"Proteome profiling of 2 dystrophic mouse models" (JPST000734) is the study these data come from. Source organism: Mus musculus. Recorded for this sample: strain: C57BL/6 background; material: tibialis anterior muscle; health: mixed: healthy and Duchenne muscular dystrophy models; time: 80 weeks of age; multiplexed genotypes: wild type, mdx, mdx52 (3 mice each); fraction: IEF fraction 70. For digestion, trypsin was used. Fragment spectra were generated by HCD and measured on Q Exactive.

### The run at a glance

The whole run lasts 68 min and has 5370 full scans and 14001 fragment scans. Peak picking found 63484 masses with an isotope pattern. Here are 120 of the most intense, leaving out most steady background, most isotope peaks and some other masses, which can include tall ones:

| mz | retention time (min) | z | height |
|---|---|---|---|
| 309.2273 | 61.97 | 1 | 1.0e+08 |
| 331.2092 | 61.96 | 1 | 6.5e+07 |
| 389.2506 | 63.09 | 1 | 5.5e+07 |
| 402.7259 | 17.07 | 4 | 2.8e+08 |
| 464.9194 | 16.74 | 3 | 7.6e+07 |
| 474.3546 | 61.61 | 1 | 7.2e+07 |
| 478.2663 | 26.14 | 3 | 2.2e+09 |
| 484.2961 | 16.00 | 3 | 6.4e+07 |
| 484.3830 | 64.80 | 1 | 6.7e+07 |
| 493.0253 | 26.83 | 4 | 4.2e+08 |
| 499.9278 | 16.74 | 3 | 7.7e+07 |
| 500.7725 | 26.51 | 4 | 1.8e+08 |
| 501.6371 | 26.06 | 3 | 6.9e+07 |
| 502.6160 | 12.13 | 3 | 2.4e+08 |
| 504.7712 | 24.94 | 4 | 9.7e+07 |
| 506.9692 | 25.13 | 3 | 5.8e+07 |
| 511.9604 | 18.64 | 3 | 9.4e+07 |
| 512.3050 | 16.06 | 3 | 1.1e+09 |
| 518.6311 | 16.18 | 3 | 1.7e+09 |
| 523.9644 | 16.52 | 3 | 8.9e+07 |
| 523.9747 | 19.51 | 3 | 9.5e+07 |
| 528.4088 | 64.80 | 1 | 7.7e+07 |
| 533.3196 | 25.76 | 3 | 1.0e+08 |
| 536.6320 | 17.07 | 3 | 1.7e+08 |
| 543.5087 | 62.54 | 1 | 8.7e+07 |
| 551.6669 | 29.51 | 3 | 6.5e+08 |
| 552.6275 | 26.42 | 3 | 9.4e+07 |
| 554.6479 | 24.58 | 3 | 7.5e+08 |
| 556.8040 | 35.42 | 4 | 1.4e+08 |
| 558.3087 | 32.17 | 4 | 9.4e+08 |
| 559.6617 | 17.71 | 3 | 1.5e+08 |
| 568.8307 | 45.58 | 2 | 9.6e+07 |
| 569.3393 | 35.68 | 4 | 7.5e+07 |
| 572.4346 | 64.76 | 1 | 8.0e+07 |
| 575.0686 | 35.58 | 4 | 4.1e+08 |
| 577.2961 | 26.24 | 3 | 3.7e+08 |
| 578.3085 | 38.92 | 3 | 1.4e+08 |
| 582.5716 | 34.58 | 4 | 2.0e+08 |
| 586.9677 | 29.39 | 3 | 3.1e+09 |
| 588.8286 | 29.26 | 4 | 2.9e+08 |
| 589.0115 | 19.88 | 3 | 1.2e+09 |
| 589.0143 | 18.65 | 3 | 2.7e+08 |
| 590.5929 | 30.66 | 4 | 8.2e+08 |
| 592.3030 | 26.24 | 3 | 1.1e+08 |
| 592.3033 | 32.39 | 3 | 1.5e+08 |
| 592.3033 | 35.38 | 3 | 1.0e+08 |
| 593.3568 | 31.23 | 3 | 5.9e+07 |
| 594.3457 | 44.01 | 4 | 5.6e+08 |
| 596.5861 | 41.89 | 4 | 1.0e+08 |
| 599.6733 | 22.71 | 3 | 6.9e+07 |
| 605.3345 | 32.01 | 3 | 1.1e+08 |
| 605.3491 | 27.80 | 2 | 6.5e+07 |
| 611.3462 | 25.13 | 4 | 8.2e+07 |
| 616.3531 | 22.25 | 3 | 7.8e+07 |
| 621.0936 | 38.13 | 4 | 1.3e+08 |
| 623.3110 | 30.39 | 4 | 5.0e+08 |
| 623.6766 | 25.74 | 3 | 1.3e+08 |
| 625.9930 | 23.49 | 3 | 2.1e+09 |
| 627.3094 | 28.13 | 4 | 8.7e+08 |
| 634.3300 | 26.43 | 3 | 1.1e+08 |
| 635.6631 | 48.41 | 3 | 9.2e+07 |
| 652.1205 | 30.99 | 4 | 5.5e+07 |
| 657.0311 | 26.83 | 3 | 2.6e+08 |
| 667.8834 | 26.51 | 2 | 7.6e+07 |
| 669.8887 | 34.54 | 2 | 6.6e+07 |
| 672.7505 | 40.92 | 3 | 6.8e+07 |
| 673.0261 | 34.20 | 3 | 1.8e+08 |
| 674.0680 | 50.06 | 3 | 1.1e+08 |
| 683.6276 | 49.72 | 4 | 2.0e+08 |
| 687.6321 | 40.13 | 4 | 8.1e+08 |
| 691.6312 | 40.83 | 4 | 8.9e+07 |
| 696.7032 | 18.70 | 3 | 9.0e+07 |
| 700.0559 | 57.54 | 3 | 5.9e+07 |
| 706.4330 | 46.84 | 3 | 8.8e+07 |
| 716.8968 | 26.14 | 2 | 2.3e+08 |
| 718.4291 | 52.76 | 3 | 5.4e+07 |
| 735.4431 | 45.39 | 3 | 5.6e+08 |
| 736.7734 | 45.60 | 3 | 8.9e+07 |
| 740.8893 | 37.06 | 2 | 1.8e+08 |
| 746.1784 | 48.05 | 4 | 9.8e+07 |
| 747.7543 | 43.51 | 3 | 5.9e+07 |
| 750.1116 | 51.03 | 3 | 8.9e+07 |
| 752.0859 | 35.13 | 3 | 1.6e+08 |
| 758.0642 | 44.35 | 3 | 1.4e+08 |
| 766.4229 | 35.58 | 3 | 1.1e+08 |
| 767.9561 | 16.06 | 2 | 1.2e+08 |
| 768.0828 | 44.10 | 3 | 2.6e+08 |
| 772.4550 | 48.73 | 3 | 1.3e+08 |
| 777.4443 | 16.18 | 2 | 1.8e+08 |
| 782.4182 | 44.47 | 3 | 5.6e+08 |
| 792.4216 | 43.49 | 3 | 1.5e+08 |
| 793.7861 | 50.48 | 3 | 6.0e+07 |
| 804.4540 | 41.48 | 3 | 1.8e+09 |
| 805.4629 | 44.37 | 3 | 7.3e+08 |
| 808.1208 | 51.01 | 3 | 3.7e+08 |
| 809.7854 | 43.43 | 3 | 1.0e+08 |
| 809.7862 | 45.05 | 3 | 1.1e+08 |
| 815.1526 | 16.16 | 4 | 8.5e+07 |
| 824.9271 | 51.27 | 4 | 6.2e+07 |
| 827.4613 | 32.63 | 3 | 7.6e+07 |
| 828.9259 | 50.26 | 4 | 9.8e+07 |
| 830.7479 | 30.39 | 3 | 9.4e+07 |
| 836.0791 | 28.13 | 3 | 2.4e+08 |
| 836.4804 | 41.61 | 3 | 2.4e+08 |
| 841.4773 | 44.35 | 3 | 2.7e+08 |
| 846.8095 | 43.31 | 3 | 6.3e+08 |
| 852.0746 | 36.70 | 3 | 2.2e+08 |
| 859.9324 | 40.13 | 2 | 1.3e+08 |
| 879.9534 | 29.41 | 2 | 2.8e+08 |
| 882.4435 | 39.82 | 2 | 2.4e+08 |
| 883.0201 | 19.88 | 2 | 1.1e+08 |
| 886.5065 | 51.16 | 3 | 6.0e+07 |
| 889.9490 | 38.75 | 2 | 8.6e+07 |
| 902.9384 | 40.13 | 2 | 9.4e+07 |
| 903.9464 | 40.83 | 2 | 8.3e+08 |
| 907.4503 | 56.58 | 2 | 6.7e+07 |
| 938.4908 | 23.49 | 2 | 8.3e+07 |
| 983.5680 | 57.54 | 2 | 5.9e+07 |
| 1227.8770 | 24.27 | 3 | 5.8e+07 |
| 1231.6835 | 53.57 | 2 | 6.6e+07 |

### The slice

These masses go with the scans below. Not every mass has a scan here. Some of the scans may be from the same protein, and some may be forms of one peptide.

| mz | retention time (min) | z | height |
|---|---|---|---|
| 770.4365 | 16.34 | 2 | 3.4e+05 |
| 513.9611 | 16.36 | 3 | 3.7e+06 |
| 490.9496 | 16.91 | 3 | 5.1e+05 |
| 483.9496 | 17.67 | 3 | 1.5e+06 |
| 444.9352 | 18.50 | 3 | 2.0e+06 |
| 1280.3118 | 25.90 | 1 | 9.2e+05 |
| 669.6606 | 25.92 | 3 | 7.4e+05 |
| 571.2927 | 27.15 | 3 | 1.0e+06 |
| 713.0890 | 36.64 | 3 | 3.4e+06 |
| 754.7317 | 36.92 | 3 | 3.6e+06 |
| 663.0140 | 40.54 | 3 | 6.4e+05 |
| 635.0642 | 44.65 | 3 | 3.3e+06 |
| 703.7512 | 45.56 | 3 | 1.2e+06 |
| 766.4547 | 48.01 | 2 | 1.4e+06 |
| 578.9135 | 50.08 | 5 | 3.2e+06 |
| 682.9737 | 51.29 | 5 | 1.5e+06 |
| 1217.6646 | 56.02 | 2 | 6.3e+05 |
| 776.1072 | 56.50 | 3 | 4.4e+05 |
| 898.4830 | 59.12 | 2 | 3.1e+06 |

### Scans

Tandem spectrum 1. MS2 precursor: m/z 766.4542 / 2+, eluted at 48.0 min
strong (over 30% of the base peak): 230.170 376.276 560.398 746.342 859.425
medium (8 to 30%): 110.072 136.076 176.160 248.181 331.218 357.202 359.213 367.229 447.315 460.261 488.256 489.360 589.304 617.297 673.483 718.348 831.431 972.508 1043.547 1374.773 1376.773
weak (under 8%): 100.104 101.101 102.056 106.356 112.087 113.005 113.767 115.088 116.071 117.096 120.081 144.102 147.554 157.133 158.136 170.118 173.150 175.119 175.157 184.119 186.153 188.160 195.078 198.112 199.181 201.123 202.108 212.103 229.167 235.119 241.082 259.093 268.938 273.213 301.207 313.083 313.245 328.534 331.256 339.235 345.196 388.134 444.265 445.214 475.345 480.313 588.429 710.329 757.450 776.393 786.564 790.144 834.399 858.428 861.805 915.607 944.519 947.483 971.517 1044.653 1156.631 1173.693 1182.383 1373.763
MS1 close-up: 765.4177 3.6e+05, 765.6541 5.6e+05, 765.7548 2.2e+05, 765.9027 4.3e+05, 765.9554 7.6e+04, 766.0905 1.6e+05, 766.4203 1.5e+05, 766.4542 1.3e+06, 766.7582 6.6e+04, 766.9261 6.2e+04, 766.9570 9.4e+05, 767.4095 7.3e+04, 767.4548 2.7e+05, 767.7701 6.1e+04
Best match: [TMT6plex]-EEEELIALK[TMT6plex] 99%
Protein: Troponin T, fast skeletal muscle (Tnnt3, Q9QZ47) (or a close relative)
Marked peaks:
  230.17 intact tag
  376.28 y1
  746.34 b4
  859.43 b5
  560.40 y3
  972.51 b6
  489.36 y2
  359.21 b1
  1043.55 b7
  617.30 b3
  488.26 b2
  673.48 y4
  331.22 a1
  718.35 a4
  460.26 a2
  589.30 a3
  831.43 a5
  915.61 y6
  786.56 y5
  1156.63 b8
  1044.65 y7
  1173.69 y8
  241.08 internal EE-H2O
  944.52 a6
  757.45 precursor-H2O++
  259.09 internal EE
  388.13 internal EEE
  102.06 imm E

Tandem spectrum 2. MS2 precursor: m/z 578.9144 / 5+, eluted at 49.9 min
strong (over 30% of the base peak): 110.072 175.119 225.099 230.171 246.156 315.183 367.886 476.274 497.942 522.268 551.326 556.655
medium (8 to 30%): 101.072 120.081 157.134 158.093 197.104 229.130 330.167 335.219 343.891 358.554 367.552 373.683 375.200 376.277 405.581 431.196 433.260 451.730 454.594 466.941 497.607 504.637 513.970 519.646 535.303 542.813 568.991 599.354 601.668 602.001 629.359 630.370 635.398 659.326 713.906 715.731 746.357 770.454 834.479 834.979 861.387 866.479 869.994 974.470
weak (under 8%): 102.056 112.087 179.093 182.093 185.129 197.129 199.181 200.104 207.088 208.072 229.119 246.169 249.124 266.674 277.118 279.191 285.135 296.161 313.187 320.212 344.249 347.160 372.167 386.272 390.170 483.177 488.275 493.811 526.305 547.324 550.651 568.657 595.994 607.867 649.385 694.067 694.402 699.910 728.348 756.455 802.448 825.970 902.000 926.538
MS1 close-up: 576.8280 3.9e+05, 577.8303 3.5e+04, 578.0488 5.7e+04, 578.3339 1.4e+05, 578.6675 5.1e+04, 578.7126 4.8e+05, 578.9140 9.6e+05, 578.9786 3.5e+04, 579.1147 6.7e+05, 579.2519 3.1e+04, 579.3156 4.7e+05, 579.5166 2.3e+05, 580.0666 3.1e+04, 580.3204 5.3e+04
Best match: [TMT6plex]-RQN[Deamidated]K[TMT6plex]DLM[Oxidation]ELQALIDSHFEAR isolated at M+1 80%; or [TMT6plex]-RQ[Deamidated]NK[TMT6plex]DLM[Oxidation]ELQALIDSHFEAR isolated at M+1 5%
Protein: Troponin T, fast skeletal muscle (Tnnt3, Q9QZ47)
Marked peaks for the leading candidate:
  246.16 y2
  110.07 imm H
  367.89 b5+++
  522.27 y4
  175.12 y1
  551.33 b5++
  315.18 b3++
  225.10 internal SH
  497.94 b8+++ isotope
  230.17 intact tag
  861.39 y7
  746.36 y6
  375.20 y3
  330.17 y5++
  602.00 b11+++ isotope
  373.68 y6++
  497.61 b8+++
  542.81 b5-NH3++
  601.67 b11+++
  454.59 b7+++
  535.30 b9+++
  659.33 y5
  629.36 b3
  405.58 b6+++
  157.13 internal AL-CO
  974.47 y8
  229.13 y2-NH3
  866.48 b10++
  158.09 y1-NH3
  431.20 y7++
  120.08 imm F
  101.07 imm Q
  599.35 b6-NH3++
  197.10 internal SH-CO
  285.14 internal HF
  902.00 b11++
  802.45 b9++
  102.06 imm E
  313.19 internal LQA
  372.17 internal SHF
  200.10 internal QA
  277.12 internal FE
  185.13 internal AL
  229.12 internal DL
  386.27 b1
  607.87 b6++
  207.09 internal SH-H2O
  112.09 imm R-NH3
  728.35 y6-H2O
  493.81 b4++
  390.17 internal LM[Oxidation]E
  249.12 internal FE-CO

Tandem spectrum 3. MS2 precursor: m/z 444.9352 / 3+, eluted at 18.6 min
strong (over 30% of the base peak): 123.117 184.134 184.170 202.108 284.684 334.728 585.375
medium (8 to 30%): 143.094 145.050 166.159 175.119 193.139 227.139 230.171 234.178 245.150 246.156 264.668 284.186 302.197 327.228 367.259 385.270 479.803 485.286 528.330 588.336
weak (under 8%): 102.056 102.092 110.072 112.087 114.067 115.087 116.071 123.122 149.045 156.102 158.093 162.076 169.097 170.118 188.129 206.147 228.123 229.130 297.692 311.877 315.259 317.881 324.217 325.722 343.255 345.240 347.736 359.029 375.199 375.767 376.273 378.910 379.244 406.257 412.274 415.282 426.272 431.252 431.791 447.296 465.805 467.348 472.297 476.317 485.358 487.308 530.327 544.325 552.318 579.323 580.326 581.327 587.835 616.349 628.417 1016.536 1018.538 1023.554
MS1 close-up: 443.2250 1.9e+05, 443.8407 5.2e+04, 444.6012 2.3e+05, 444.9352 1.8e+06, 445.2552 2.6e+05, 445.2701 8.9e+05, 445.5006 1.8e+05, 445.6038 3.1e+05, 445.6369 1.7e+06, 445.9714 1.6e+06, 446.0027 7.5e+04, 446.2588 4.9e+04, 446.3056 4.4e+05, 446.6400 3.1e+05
Best match: [TMT6plex]-LEK[TMT6plex]EEAR 90%
Protein: cAMP-dependent protein kinase type I-alpha regulatory subunit (Prkar1a, Q9DBC7)
Marked peaks:
  246.16 y2
  230.17 intact tag
  175.12 y1
  479.80 b4++
  544.33 b5++
  102.06 imm E
  158.09 y1-NH3
  472.30 b2
  343.26 b1
  112.09 imm R-NH3
  229.13 y2-NH3
  375.20 y3
  415.28 b3++
  431.25 y5++
  315.26 a1

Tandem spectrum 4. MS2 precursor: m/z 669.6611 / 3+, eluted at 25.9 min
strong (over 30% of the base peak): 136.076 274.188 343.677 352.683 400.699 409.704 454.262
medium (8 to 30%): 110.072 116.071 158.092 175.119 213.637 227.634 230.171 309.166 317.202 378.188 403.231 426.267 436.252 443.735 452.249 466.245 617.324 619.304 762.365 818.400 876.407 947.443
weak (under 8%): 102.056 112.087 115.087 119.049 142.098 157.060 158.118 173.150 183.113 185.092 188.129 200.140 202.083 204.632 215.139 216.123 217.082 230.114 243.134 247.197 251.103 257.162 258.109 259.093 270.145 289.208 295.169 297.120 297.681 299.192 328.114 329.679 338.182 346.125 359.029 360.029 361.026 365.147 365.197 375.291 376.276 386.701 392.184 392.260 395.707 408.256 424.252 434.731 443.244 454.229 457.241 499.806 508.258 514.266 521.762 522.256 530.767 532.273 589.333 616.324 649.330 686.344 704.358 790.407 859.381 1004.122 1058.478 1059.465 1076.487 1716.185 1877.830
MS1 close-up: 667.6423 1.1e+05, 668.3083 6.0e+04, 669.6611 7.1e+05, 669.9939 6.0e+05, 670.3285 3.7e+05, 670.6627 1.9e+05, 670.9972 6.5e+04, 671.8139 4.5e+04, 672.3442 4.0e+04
Best match: [TMT6plex]-SHYSNIEANE[Methyl]SEEVR 90%
Protein: Calpain small subunit 1 (Capns1, O88456)
Marked peaks:
  136.08 imm Y
  454.26 b2
  343.68 b4-H2O++
  352.68 b4++
  409.70 b5++
  400.70 b5-H2O++
  274.19 y2
  175.12 y1
  230.17 intact tag
  818.40 b5
  317.20 b1
  947.44 y8
  619.30 y5
  309.17 b3++
  617.32 b3
  426.27 a2
  110.07 imm H
  876.41 y7
  436.25 b2-H2O
  762.37 y6
  466.25 b6++
  227.63 b2++
  158.09 y1-NH3
  403.23 y3
  1076.49 y9
  704.36 b4
  589.33 a3
  202.08 internal SN
  859.38 y7-NH3
  530.77 b7++
  289.21 a1
  257.16 y2-NH3
  532.27 y4
  112.09 imm R-NH3
  365.15 internal YSN
  1058.48 y9-H2O
  521.76 b7-H2O++
  1059.47 y9-NH3
  215.14 internal IE-CO
  522.26 b7-NH3++
  217.08 internal SE
  686.34 b4-H2O
  102.06 imm E
  258.11 internal NE[Methyl]
  514.27 y4-H2O
  457.24 b6-H2O++
  251.10 internal YS
  230.11 internal NE[Methyl]-CO
  346.13 internal SEE
  259.09 internal EE
  243.13 internal IE
  790.41 a5
  328.11 internal SEE-H2O

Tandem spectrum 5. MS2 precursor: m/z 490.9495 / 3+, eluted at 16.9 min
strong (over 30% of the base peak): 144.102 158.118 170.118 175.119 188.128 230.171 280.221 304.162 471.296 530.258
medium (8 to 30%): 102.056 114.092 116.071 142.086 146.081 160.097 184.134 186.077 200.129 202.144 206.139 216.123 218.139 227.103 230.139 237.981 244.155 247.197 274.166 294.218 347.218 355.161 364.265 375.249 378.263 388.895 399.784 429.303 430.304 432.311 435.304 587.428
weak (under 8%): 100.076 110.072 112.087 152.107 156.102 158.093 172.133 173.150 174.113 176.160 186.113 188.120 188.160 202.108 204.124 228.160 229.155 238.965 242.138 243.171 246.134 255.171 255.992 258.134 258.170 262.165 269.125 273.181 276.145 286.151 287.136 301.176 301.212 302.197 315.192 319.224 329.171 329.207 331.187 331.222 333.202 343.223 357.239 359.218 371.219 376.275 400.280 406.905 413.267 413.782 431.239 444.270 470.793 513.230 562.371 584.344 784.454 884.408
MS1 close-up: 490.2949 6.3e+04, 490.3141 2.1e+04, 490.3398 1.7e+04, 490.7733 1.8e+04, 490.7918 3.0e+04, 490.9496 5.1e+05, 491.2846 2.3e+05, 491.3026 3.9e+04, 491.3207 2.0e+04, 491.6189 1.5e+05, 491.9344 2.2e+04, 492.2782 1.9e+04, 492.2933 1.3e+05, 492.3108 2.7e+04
Best match: [TMT6plex]-K[TMT6plex]PAADPEER 98%
Protein: Zinc finger CCCH domain-containing protein 8 (Zc3h8, Q9JJ48)
Marked peaks:
  471.30 b5++
  530.26 y4
  230.17 intact tag
  304.16 y2
  175.12 y1
  102.06 imm E
  294.22 b1++
  378.26 b3++
  355.16 internal PAAD
  587.43 b1
  884.41 y8
  112.09 imm R-NH3
  413.78 b4++
  513.23 y4-NH3
  584.34 b7++
  286.15 y2-H2O
  158.09 y1-NH3
  287.14 y2-NH3

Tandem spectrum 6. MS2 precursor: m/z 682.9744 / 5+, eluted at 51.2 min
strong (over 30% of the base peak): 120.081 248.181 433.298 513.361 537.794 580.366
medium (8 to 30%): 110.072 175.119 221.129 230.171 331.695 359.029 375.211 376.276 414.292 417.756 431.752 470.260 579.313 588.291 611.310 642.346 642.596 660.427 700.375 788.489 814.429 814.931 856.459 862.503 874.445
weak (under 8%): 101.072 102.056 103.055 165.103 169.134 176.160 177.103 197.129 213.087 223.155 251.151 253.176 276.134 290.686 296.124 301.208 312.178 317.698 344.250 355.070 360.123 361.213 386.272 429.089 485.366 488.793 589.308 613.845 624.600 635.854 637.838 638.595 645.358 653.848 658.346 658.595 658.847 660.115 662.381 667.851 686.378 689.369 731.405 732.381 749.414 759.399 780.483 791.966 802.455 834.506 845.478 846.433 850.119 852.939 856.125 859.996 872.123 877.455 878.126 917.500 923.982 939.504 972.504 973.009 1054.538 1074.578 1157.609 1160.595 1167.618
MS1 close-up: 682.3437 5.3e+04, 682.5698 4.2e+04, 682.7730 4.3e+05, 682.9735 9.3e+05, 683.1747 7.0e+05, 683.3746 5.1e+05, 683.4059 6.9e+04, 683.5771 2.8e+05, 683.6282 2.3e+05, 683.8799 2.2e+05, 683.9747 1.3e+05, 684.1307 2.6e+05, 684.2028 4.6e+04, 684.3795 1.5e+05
Best match: unknown

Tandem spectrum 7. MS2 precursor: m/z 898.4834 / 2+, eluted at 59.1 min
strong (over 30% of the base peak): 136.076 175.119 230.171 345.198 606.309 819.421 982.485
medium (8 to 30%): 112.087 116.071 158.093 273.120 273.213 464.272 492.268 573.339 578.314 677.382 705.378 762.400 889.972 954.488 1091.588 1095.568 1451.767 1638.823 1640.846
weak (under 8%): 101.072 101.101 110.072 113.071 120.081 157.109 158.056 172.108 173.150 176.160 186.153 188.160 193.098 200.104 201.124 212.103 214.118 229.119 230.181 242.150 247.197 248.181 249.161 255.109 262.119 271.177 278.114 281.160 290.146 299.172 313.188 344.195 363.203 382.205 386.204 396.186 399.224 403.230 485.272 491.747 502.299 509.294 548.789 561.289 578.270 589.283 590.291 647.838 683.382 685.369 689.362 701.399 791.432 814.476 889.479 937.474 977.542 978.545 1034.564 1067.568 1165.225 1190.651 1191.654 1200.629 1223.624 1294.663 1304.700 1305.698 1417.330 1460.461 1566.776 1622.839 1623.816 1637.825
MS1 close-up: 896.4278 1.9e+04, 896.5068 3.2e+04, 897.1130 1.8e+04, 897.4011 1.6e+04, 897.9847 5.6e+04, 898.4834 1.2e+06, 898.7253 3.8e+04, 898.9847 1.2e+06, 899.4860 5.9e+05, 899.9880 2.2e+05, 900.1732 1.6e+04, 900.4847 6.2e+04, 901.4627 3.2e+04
Best match: [TMT6plex]-DFNVGGYIQAVLDR 99%
Protein: Glycogen phosphorylase, muscle form (Pygm, Q9WUB3)
Marked peaks:
  175.12 y1
  345.20 b1
  606.31 b3
  982.49 b7
  230.17 intact tag
  819.42 b6
  136.08 imm Y
  1091.59 y10
  464.27 a2
  705.38 b4
  578.31 a3
  492.27 b2
  677.38 a4
  1451.77 y13
  158.09 y1-NH3
  954.49 a7
  1095.57 b8
  112.09 imm R-NH3
  273.12 y2-NH3
  889.97 precursor-NH3++
  573.34 y5
  762.40 b5
  1191.65 y11 isotope
  242.15 internal IQ
  386.20 y3-NH3
  1190.65 y11
  290.15 y2
  403.23 y3
  120.08 imm F
  1223.62 b9
  157.11 y1-H2O
  1034.56 y9
  502.30 y4
  1294.66 b10
  589.28 b3-NH3
  814.48 y7
  1304.70 y12
  278.11 internal GGY
  200.10 internal QA
  313.19 internal IQA
  701.40 y6
  229.12 internal LD
  977.54 y8
  262.12 internal FN
  299.17 internal QAV
  683.38 y6-H2O
  889.48 precursor-H2O++
  399.22 internal AVLD
  201.12 internal LD-CO
  172.11 internal QA-CO
  485.27 y4-NH3
  791.43 a6
  1067.57 a8
  101.07 imm Q
  214.12 internal NV

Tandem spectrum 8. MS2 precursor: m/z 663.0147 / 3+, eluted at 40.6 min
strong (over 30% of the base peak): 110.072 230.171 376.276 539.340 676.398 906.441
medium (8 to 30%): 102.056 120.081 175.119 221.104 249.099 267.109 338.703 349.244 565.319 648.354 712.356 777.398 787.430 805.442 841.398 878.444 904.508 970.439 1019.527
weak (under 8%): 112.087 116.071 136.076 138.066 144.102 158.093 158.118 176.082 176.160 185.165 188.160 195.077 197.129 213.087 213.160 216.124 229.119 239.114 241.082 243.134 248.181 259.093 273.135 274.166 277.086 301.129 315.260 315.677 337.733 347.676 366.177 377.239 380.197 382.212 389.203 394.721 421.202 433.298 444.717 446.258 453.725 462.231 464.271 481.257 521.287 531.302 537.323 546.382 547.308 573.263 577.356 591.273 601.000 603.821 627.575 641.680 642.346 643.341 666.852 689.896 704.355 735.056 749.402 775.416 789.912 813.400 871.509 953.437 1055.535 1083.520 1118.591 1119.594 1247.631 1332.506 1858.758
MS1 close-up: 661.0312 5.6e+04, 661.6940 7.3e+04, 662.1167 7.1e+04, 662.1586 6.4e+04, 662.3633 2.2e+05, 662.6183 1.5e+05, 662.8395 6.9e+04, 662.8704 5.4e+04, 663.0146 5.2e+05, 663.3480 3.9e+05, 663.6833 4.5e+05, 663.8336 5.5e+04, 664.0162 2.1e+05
Best match: [TMT6plex]-FSTM[Oxidation]EELVEHYK[TMT6plex] 99%
Protein: SH2/SH3 adapter protein Nck1 (Nck1, Q99M51)
Marked peaks:
  539.34 y2
  110.07 imm H
  376.28 y1
  230.17 intact tag
  906.44 b6-CH4SO
  676.40 y3
  102.06 imm E
  565.32 b3
  777.40 b5-CH4SO
  338.70 y3++
  249.10 internal EH-H2O
  1019.53 b7-CH4SO
  805.44 y4
  120.08 imm F
  712.36 b4
  349.24 a1
  267.11 internal EH
  841.40 b5
  970.44 b6
  787.43 y4-H2O
  648.35 b4-CH4SO
  904.51 y5
  259.09 internal EE
  377.24 b1
  273.14 internal HY-CO
  464.27 b2
  547.31 b3-H2O
  241.08 internal EE-H2O
  1247.63 b9-CH4SO
  136.08 imm Y
  1083.52 b7
  301.13 internal HY
  213.16 internal LV
  277.09 internal M[Oxidation]E
  1119.59 b8-CH4SO isotope
  229.12 internal VE
  641.68 precursor-CH4SO+++
  239.11 internal EH-CO
  1118.59 b8-CH4SO
  366.18 internal VEH
  185.17 internal LV-CO
  243.13 internal EL
  1055.54 a7
  537.32 a3
  446.26 b2-H2O
  813.40 a5

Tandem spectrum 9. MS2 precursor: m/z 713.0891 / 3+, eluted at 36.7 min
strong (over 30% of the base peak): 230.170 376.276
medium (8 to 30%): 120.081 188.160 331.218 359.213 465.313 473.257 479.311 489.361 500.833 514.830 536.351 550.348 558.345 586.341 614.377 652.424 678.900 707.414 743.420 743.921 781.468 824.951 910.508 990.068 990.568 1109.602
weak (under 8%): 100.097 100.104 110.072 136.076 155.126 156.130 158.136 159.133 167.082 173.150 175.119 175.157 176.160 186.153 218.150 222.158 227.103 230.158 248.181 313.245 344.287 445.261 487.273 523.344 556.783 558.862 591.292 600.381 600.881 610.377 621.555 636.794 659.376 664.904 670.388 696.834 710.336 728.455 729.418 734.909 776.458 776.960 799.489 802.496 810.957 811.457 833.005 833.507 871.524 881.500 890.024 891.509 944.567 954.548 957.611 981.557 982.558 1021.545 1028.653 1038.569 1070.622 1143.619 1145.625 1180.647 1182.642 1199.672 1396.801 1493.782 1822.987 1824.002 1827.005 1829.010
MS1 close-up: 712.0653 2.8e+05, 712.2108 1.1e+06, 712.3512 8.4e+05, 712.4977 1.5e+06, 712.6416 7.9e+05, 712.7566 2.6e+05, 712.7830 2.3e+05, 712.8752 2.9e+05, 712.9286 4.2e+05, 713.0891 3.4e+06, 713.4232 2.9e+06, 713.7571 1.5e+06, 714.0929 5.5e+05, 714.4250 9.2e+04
Best match: unidentified

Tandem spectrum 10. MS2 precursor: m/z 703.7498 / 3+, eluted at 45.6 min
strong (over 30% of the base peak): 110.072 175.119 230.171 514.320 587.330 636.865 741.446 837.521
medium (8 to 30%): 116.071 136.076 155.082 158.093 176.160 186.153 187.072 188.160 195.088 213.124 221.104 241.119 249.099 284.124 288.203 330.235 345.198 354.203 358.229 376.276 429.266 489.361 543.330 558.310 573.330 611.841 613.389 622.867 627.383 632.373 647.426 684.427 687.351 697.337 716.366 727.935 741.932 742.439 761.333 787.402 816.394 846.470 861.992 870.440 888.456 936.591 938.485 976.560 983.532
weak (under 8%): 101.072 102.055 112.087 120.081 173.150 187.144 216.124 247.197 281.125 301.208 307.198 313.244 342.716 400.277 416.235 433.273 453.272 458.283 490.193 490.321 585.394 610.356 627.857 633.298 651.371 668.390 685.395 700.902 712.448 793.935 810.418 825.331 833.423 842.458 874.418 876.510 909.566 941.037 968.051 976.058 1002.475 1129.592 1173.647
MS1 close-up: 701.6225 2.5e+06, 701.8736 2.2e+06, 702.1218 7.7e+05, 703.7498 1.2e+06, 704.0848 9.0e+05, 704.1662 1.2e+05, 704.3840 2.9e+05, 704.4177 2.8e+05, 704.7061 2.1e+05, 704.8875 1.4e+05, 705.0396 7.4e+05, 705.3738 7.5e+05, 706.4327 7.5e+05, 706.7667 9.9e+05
Best match: [TMT6plex]-QAEEEK[TMT6plex]VPLPE[Methyl]LVR 85%
Protein: Ubiquitin carboxyl-terminal hydrolase 5 (Usp5, P56399)
Marked peaks:
  230.17 intact tag
  175.12 y1
  587.33 b6++
  837.52 y7
  636.87 b7++
  358.23 b1
  742.44 b9++ isotope
  627.38 y5
  741.93 b9++
  330.24 a1
  354.20 internal LPE[Methyl]
  558.31 b3
  158.09 y1-NH3
  861.99 b11++
  687.35 b4
  429.27 b2
  647.43 y9++
  936.59 y8
  816.39 b5
  112.09 imm R-NH3
  876.51 y13++
  685.40 b8++
  610.36 y5-NH3
  101.07 imm Q
  453.27 internal PE[Methyl]LV
  102.06 imm E
  1173.65 b6
  627.86 b7-H2O++

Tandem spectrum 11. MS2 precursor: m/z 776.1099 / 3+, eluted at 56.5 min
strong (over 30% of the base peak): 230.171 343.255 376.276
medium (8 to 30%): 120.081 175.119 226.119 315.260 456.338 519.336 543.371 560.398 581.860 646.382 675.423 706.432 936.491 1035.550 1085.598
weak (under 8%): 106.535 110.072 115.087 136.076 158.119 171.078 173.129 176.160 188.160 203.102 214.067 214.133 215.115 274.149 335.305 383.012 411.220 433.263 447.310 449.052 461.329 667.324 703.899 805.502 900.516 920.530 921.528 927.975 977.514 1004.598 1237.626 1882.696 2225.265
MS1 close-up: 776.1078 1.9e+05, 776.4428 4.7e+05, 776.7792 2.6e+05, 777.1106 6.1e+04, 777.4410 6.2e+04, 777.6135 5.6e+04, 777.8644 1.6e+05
Best match: unassigned

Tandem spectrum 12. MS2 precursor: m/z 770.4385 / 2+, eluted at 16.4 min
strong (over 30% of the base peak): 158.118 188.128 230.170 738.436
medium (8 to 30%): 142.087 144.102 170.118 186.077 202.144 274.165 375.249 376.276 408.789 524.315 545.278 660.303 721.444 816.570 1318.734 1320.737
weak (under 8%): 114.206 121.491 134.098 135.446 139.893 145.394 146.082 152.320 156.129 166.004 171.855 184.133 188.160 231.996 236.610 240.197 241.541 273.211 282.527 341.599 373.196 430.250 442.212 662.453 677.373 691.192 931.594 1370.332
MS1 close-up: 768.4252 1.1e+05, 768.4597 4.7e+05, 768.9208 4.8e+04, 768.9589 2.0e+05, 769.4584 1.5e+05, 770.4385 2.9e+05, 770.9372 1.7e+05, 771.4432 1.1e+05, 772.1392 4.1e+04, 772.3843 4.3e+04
Best match: [TMT6plex]-AEDDM[Oxidation]K[TMT6plex]K[TMT6plex] 90%
Protein: Troponin T, fast skeletal muscle (Tnnt3, Q9QZ47)
Marked peaks:
  738.44 precursor-CH4SO++
  230.17 intact tag
  660.30 b4
  545.28 b3
  816.57 y3-CH4SO
  376.28 y1
  931.59 y4-CH4SO
  273.21 a1
  430.25 b2

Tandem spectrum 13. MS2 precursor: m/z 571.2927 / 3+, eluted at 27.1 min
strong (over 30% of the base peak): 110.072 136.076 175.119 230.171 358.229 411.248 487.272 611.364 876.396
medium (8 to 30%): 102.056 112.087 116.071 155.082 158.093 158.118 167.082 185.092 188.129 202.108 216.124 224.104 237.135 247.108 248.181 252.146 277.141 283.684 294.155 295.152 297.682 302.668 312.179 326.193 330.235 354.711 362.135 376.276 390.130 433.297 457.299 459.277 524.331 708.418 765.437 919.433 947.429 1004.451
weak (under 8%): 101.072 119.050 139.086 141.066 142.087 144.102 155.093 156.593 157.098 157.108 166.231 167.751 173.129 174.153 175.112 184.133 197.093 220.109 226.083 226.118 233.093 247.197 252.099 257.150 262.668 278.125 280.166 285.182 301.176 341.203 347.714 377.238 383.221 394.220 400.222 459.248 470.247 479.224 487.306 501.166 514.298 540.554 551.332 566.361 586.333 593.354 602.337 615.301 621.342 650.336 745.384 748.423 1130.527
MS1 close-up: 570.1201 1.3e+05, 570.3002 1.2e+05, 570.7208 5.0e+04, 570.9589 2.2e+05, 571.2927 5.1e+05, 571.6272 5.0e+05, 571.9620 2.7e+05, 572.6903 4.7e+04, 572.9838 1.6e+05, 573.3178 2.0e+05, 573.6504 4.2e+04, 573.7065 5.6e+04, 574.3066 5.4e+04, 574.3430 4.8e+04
Best match: [TMT6plex]-QEYD[Dehydrated]EAGPSIVHR 80%; or [TMT6plex]-QEYDE[Dehydrated]AGPSIVHR 10%
The site of the modification is ambiguous.
Protein: Actin, alpha skeletal muscle (Acta1, P68134) (or a close relative)
Marked peaks for the leading candidate:
  175.12 y1
  136.08 imm Y
  487.27 b2
  110.07 imm H
  611.36 y5
  230.17 intact tag
  358.23 b1
  411.25 y3
  876.40 b5
  524.33 y4
  312.18 y2
  765.44 y7
  919.43 a6
  708.42 y6
  1004.45 b7
  102.06 imm E
  155.08 internal GP
  947.43 b6
  390.13 internal EYD[Dehydrated]
  158.09 y1-NH3
  185.09 internal PS
  459.28 a2
  237.14 internal VH
  295.15 y2-NH3
  167.08 internal PS-H2O
  330.24 a1
  354.71 y6++
  112.09 imm R-NH3
  157.10 internal PS-CO
  470.25 b2-NH3
  650.34 b3
  101.07 imm Q
  383.22 y7++
  226.12 internal AGP
  394.22 y3-NH3
  262.67 y4++
  157.11 y1-H2O
  156.59 y2++
  593.35 y5-H2O

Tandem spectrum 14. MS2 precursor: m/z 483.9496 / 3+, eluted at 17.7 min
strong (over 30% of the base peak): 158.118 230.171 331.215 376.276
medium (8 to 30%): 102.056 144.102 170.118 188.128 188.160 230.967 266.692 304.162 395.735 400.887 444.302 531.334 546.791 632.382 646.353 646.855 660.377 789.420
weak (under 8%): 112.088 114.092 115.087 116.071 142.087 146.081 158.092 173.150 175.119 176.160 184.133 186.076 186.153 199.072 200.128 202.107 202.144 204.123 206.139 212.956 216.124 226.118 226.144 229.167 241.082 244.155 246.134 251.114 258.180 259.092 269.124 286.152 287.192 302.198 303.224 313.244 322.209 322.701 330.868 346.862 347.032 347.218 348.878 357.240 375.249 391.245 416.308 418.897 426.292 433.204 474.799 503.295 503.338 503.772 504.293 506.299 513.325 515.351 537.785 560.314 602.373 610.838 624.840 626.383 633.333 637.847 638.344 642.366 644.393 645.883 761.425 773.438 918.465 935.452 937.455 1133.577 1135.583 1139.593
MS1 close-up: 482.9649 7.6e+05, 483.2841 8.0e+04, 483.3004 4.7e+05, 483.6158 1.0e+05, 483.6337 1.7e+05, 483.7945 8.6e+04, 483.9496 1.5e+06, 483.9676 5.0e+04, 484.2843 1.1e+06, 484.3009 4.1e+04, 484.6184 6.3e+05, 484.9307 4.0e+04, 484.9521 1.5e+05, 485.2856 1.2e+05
Best match: [TMT6plex]-TISEEERK[TMT6plex] 85%; or [TMT6plex]-TLSEEERK[TMT6plex] 15%
Mass alone cannot separate the I and L versions.
Protein: Zinc finger homeobox protein 3 (Zfhx3, Q61329) (or a close relative)
Marked peaks for the leading candidate:
  230.17 intact tag
  331.22 b1
  376.28 y1
  266.69 y2++
  660.38 b4
  444.30 b2
  102.06 imm E
  789.42 b5
  531.33 b3
  395.74 y4++
  632.38 a4
  515.35 y2-NH3
  513.33 b3-H2O
  258.18 y2-NH3++
  644.39 y3-NH3
  416.31 a2
  322.21 y3-H2O++
  303.22 a1
  918.47 b6
  761.43 a5
  560.31 y7++
  642.37 b4-H2O
  322.70 y3-NH3++
  537.79 b7++
  503.77 y6++
  426.29 b2-H2O
  503.34 a3
  773.44 y4-NH3
  112.09 imm R-NH3

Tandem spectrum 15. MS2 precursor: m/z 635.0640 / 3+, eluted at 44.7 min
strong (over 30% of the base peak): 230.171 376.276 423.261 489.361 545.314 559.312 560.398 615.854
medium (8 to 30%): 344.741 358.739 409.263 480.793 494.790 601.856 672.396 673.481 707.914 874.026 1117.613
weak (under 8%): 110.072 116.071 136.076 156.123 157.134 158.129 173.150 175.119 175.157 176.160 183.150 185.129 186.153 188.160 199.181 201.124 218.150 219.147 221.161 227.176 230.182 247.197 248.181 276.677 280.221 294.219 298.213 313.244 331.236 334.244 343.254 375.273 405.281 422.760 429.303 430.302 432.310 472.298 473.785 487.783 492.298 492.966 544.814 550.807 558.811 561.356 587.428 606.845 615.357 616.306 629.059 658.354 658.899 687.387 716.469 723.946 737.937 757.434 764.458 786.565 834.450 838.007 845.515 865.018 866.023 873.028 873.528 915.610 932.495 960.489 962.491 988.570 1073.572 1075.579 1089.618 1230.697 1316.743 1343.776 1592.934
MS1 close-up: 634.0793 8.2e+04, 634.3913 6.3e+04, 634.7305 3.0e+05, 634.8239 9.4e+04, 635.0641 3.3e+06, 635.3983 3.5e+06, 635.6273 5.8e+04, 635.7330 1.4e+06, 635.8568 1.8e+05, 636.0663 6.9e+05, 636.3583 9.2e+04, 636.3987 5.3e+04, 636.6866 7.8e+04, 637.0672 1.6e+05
Relative to scan 1, the neutral mass is about 371.28 Da heavier. Recurring here: scan 1's y1, y2, y3, y4, y5 and y6. Shifted by that mass: that scan's b3 to 988.57 (b4 here), b4 to 1117.61 (b5 here), b5 to 1230.70 (b6 here), b6 to 1343.78 (b7 here).
Best match: [TMT6plex]-K[TMT6plex]EEE[Methyl]ELIALK[TMT6plex] 90%
Protein: Troponin T, fast skeletal muscle (Tnnt3, Q9QZ47) (or a close relative)
Marked peaks:
  559.31 b5++
  230.17 intact tag
  376.28 y1
  560.40 y3
  615.85 b6++
  423.26 b3++
  489.36 y2
  494.79 b4++
  673.48 y4
  672.40 b7++
  358.74 b2++
  707.91 b8++
  1117.61 b5
  1230.70 b6
  294.22 b1++
  786.57 y5
  157.13 internal IA-CO
  629.06 precursor-H2O+++
  716.47 b2
  587.43 b1
  915.61 y6
  845.52 b3
  1089.62 a5
  1343.78 b7
  185.13 internal IA
  199.18 internal LI-CO
  988.57 b4
  227.18 internal LI
  764.46 b9++
  298.21 internal LIA
  606.85 b6-H2O++
  1316.74 y9

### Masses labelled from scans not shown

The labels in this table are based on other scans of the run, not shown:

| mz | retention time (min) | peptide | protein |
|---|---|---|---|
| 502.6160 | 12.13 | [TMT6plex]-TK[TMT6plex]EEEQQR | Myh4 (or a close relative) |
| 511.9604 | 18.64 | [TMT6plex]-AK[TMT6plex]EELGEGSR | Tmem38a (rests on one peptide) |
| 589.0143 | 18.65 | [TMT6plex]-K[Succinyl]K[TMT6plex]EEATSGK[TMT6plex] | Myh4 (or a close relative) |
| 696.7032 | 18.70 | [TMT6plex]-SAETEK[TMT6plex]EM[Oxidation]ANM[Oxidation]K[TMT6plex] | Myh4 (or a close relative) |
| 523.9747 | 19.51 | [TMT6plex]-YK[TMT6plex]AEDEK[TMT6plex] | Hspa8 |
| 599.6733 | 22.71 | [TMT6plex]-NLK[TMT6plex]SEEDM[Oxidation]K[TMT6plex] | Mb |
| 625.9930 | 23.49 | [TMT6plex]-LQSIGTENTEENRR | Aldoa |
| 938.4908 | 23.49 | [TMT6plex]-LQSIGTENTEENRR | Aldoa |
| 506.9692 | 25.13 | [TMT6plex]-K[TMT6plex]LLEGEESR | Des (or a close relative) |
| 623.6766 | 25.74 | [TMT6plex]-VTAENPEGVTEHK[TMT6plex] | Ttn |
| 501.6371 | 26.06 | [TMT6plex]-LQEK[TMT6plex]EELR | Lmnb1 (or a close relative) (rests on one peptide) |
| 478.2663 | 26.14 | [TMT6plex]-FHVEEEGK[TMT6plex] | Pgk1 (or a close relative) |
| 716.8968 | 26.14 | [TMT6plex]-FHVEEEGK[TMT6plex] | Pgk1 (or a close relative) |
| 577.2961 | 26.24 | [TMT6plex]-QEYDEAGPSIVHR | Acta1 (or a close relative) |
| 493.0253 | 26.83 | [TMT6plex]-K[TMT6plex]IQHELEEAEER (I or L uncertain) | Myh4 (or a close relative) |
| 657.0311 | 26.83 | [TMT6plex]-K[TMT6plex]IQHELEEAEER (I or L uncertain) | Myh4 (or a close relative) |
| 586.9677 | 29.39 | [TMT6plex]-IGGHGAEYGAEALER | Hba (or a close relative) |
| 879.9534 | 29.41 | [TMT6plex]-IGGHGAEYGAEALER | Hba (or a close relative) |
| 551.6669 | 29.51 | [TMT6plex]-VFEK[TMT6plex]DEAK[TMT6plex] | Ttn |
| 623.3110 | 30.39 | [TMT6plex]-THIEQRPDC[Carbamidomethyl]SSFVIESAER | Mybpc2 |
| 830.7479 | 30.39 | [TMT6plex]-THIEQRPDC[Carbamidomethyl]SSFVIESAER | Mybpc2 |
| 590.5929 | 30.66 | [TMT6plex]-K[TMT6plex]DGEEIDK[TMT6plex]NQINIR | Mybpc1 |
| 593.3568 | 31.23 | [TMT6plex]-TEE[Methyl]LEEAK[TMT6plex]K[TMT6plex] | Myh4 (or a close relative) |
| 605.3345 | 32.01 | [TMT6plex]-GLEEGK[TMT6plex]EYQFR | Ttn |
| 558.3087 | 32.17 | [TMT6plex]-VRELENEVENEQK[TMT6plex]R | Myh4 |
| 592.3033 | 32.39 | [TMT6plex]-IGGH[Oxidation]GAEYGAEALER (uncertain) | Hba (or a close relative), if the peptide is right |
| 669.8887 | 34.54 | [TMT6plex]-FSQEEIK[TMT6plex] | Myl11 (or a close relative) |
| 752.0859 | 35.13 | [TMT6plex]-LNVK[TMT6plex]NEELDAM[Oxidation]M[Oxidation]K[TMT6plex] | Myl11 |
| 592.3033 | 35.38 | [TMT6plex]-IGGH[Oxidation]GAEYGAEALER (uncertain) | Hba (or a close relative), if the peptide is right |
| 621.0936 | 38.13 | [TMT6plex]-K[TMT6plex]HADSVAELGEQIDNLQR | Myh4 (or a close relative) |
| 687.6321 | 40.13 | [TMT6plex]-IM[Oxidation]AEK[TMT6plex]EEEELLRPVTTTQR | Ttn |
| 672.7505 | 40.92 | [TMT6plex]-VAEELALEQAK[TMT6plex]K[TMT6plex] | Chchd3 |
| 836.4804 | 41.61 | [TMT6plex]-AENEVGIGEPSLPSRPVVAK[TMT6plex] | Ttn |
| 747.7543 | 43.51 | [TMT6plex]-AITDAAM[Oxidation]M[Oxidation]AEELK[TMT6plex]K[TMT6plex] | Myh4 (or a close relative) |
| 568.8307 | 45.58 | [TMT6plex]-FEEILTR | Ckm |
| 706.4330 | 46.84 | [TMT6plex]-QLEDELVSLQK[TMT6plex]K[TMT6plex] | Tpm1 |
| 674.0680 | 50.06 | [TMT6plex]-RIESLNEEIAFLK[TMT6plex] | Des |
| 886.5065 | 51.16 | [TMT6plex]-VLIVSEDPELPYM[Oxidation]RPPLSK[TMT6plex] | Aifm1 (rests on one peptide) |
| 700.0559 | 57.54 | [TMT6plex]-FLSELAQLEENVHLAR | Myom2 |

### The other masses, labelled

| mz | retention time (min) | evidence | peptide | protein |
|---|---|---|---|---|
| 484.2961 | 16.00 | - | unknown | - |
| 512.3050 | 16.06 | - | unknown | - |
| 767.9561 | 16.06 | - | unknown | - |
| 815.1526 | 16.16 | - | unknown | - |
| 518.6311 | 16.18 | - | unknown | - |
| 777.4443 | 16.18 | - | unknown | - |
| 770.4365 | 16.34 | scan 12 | [TMT6plex]-AEDDM[Oxidation]K[TMT6plex]K[TMT6plex] | Tnnt3 |
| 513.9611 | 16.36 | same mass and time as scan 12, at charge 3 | [TMT6plex]-AEDDM[Oxidation]K[TMT6plex]K[TMT6plex] | Tnnt3 |
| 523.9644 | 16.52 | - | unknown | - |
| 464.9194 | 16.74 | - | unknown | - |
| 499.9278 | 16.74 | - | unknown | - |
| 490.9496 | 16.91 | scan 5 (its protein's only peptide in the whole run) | [TMT6plex]-K[TMT6plex]PAADPEER | Zc3h8 (rests on one peptide) |
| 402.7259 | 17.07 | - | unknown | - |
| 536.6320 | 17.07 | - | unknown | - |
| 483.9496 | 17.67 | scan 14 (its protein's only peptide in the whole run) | [TMT6plex]-TISEEERK[TMT6plex] | Zfhx3 (or a close relative) (rests on one peptide) |
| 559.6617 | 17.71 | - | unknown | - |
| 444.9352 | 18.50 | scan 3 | [TMT6plex]-LEK[TMT6plex]EEAR | Prkar1a |
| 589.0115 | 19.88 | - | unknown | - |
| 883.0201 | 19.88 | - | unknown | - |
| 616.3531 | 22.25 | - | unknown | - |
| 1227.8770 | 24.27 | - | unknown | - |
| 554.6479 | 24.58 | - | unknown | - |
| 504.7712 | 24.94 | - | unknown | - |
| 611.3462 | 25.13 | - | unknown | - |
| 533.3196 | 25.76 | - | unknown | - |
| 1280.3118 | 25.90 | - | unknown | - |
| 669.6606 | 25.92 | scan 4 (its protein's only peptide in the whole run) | [TMT6plex]-SHYSNIEANE[Methyl]SEEVR | Capns1 (rests on one peptide) |
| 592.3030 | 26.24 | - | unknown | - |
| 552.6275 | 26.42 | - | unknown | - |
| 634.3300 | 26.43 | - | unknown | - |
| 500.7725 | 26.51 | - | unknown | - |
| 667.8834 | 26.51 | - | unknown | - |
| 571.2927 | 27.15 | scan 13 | [TMT6plex]-QEYD[Dehydrated]EAGPSIVHR (site uncertain) | Acta1 (or a close relative) |
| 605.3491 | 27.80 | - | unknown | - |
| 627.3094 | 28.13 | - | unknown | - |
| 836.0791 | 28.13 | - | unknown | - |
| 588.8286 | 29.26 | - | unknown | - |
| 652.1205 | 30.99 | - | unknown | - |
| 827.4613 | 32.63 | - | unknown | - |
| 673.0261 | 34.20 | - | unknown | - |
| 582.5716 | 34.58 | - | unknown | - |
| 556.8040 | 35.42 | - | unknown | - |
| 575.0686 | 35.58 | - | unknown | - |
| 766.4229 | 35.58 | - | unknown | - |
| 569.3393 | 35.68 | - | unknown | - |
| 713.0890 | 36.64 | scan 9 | unknown | - |
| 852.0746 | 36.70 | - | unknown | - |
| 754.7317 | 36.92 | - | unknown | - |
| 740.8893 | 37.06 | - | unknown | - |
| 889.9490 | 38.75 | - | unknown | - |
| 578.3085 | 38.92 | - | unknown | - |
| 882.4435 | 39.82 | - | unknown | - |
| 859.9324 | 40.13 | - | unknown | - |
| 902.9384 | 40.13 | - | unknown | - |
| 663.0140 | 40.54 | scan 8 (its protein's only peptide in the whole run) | [TMT6plex]-FSTM[Oxidation]EELVEHYK[TMT6plex] | Nck1 (rests on one peptide) |
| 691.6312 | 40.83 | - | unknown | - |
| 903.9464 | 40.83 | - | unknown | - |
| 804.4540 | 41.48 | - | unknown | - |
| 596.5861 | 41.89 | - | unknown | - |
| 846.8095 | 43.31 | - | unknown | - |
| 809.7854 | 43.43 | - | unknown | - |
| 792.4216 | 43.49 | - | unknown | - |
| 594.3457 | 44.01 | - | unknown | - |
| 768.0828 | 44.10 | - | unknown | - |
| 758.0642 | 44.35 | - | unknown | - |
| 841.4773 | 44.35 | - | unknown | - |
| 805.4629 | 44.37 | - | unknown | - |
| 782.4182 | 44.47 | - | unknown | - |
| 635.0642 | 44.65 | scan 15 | [TMT6plex]-K[TMT6plex]EEE[Methyl]ELIALK[TMT6plex] | Tnnt3 (or a close relative) |
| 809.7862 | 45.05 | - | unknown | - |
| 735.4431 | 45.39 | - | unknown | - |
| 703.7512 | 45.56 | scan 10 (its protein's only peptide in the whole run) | [TMT6plex]-QAEEEK[TMT6plex]VPLPE[Methyl]LVR | Usp5 (rests on one peptide) |
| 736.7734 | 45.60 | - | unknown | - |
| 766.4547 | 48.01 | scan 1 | [TMT6plex]-EEEELIALK[TMT6plex] | Tnnt3 (or a close relative) |
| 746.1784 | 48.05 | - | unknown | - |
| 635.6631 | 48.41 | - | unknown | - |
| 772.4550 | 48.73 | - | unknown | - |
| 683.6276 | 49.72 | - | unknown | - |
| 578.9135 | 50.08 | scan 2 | [TMT6plex]-RQN[Deamidated]K[TMT6plex]DLM[Oxidation]ELQALIDSHFEAR isolated at M+1 (uncertain) | Tnnt3 |
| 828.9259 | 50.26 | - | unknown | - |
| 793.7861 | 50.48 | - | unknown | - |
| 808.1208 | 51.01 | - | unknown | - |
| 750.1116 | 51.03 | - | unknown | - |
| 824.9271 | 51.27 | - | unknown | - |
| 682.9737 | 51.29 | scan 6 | unknown | - |
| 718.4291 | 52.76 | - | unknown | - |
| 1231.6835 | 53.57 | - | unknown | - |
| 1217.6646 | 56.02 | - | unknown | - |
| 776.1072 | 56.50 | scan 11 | unknown | - |
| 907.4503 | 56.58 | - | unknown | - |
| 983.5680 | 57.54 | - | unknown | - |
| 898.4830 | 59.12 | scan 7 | [TMT6plex]-DFNVGGYIQAVLDR | Pygm |
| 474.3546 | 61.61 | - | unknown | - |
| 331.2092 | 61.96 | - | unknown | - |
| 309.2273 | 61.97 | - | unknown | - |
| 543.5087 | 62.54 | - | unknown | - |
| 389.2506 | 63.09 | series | likely an ethoxylated polymer, one of a series with steps of C2H4O | - |
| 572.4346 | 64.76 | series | likely an ethoxylated polymer, one of a series with steps of C2H4O | - |
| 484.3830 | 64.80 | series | likely an ethoxylated polymer, one of a series with steps of C2H4O | - |
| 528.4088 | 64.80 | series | likely an ethoxylated polymer, one of a series with steps of C2H4O | - |

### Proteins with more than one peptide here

- Scans 1, 2, 12 and 15: 4 peptides of Troponin T, fast skeletal muscle (Tnnt3, Q9QZ47). These scans cover residues 77-96, 98-107 and 151-157 of its 272 residues. 2 of the peptides could also come from a close relative.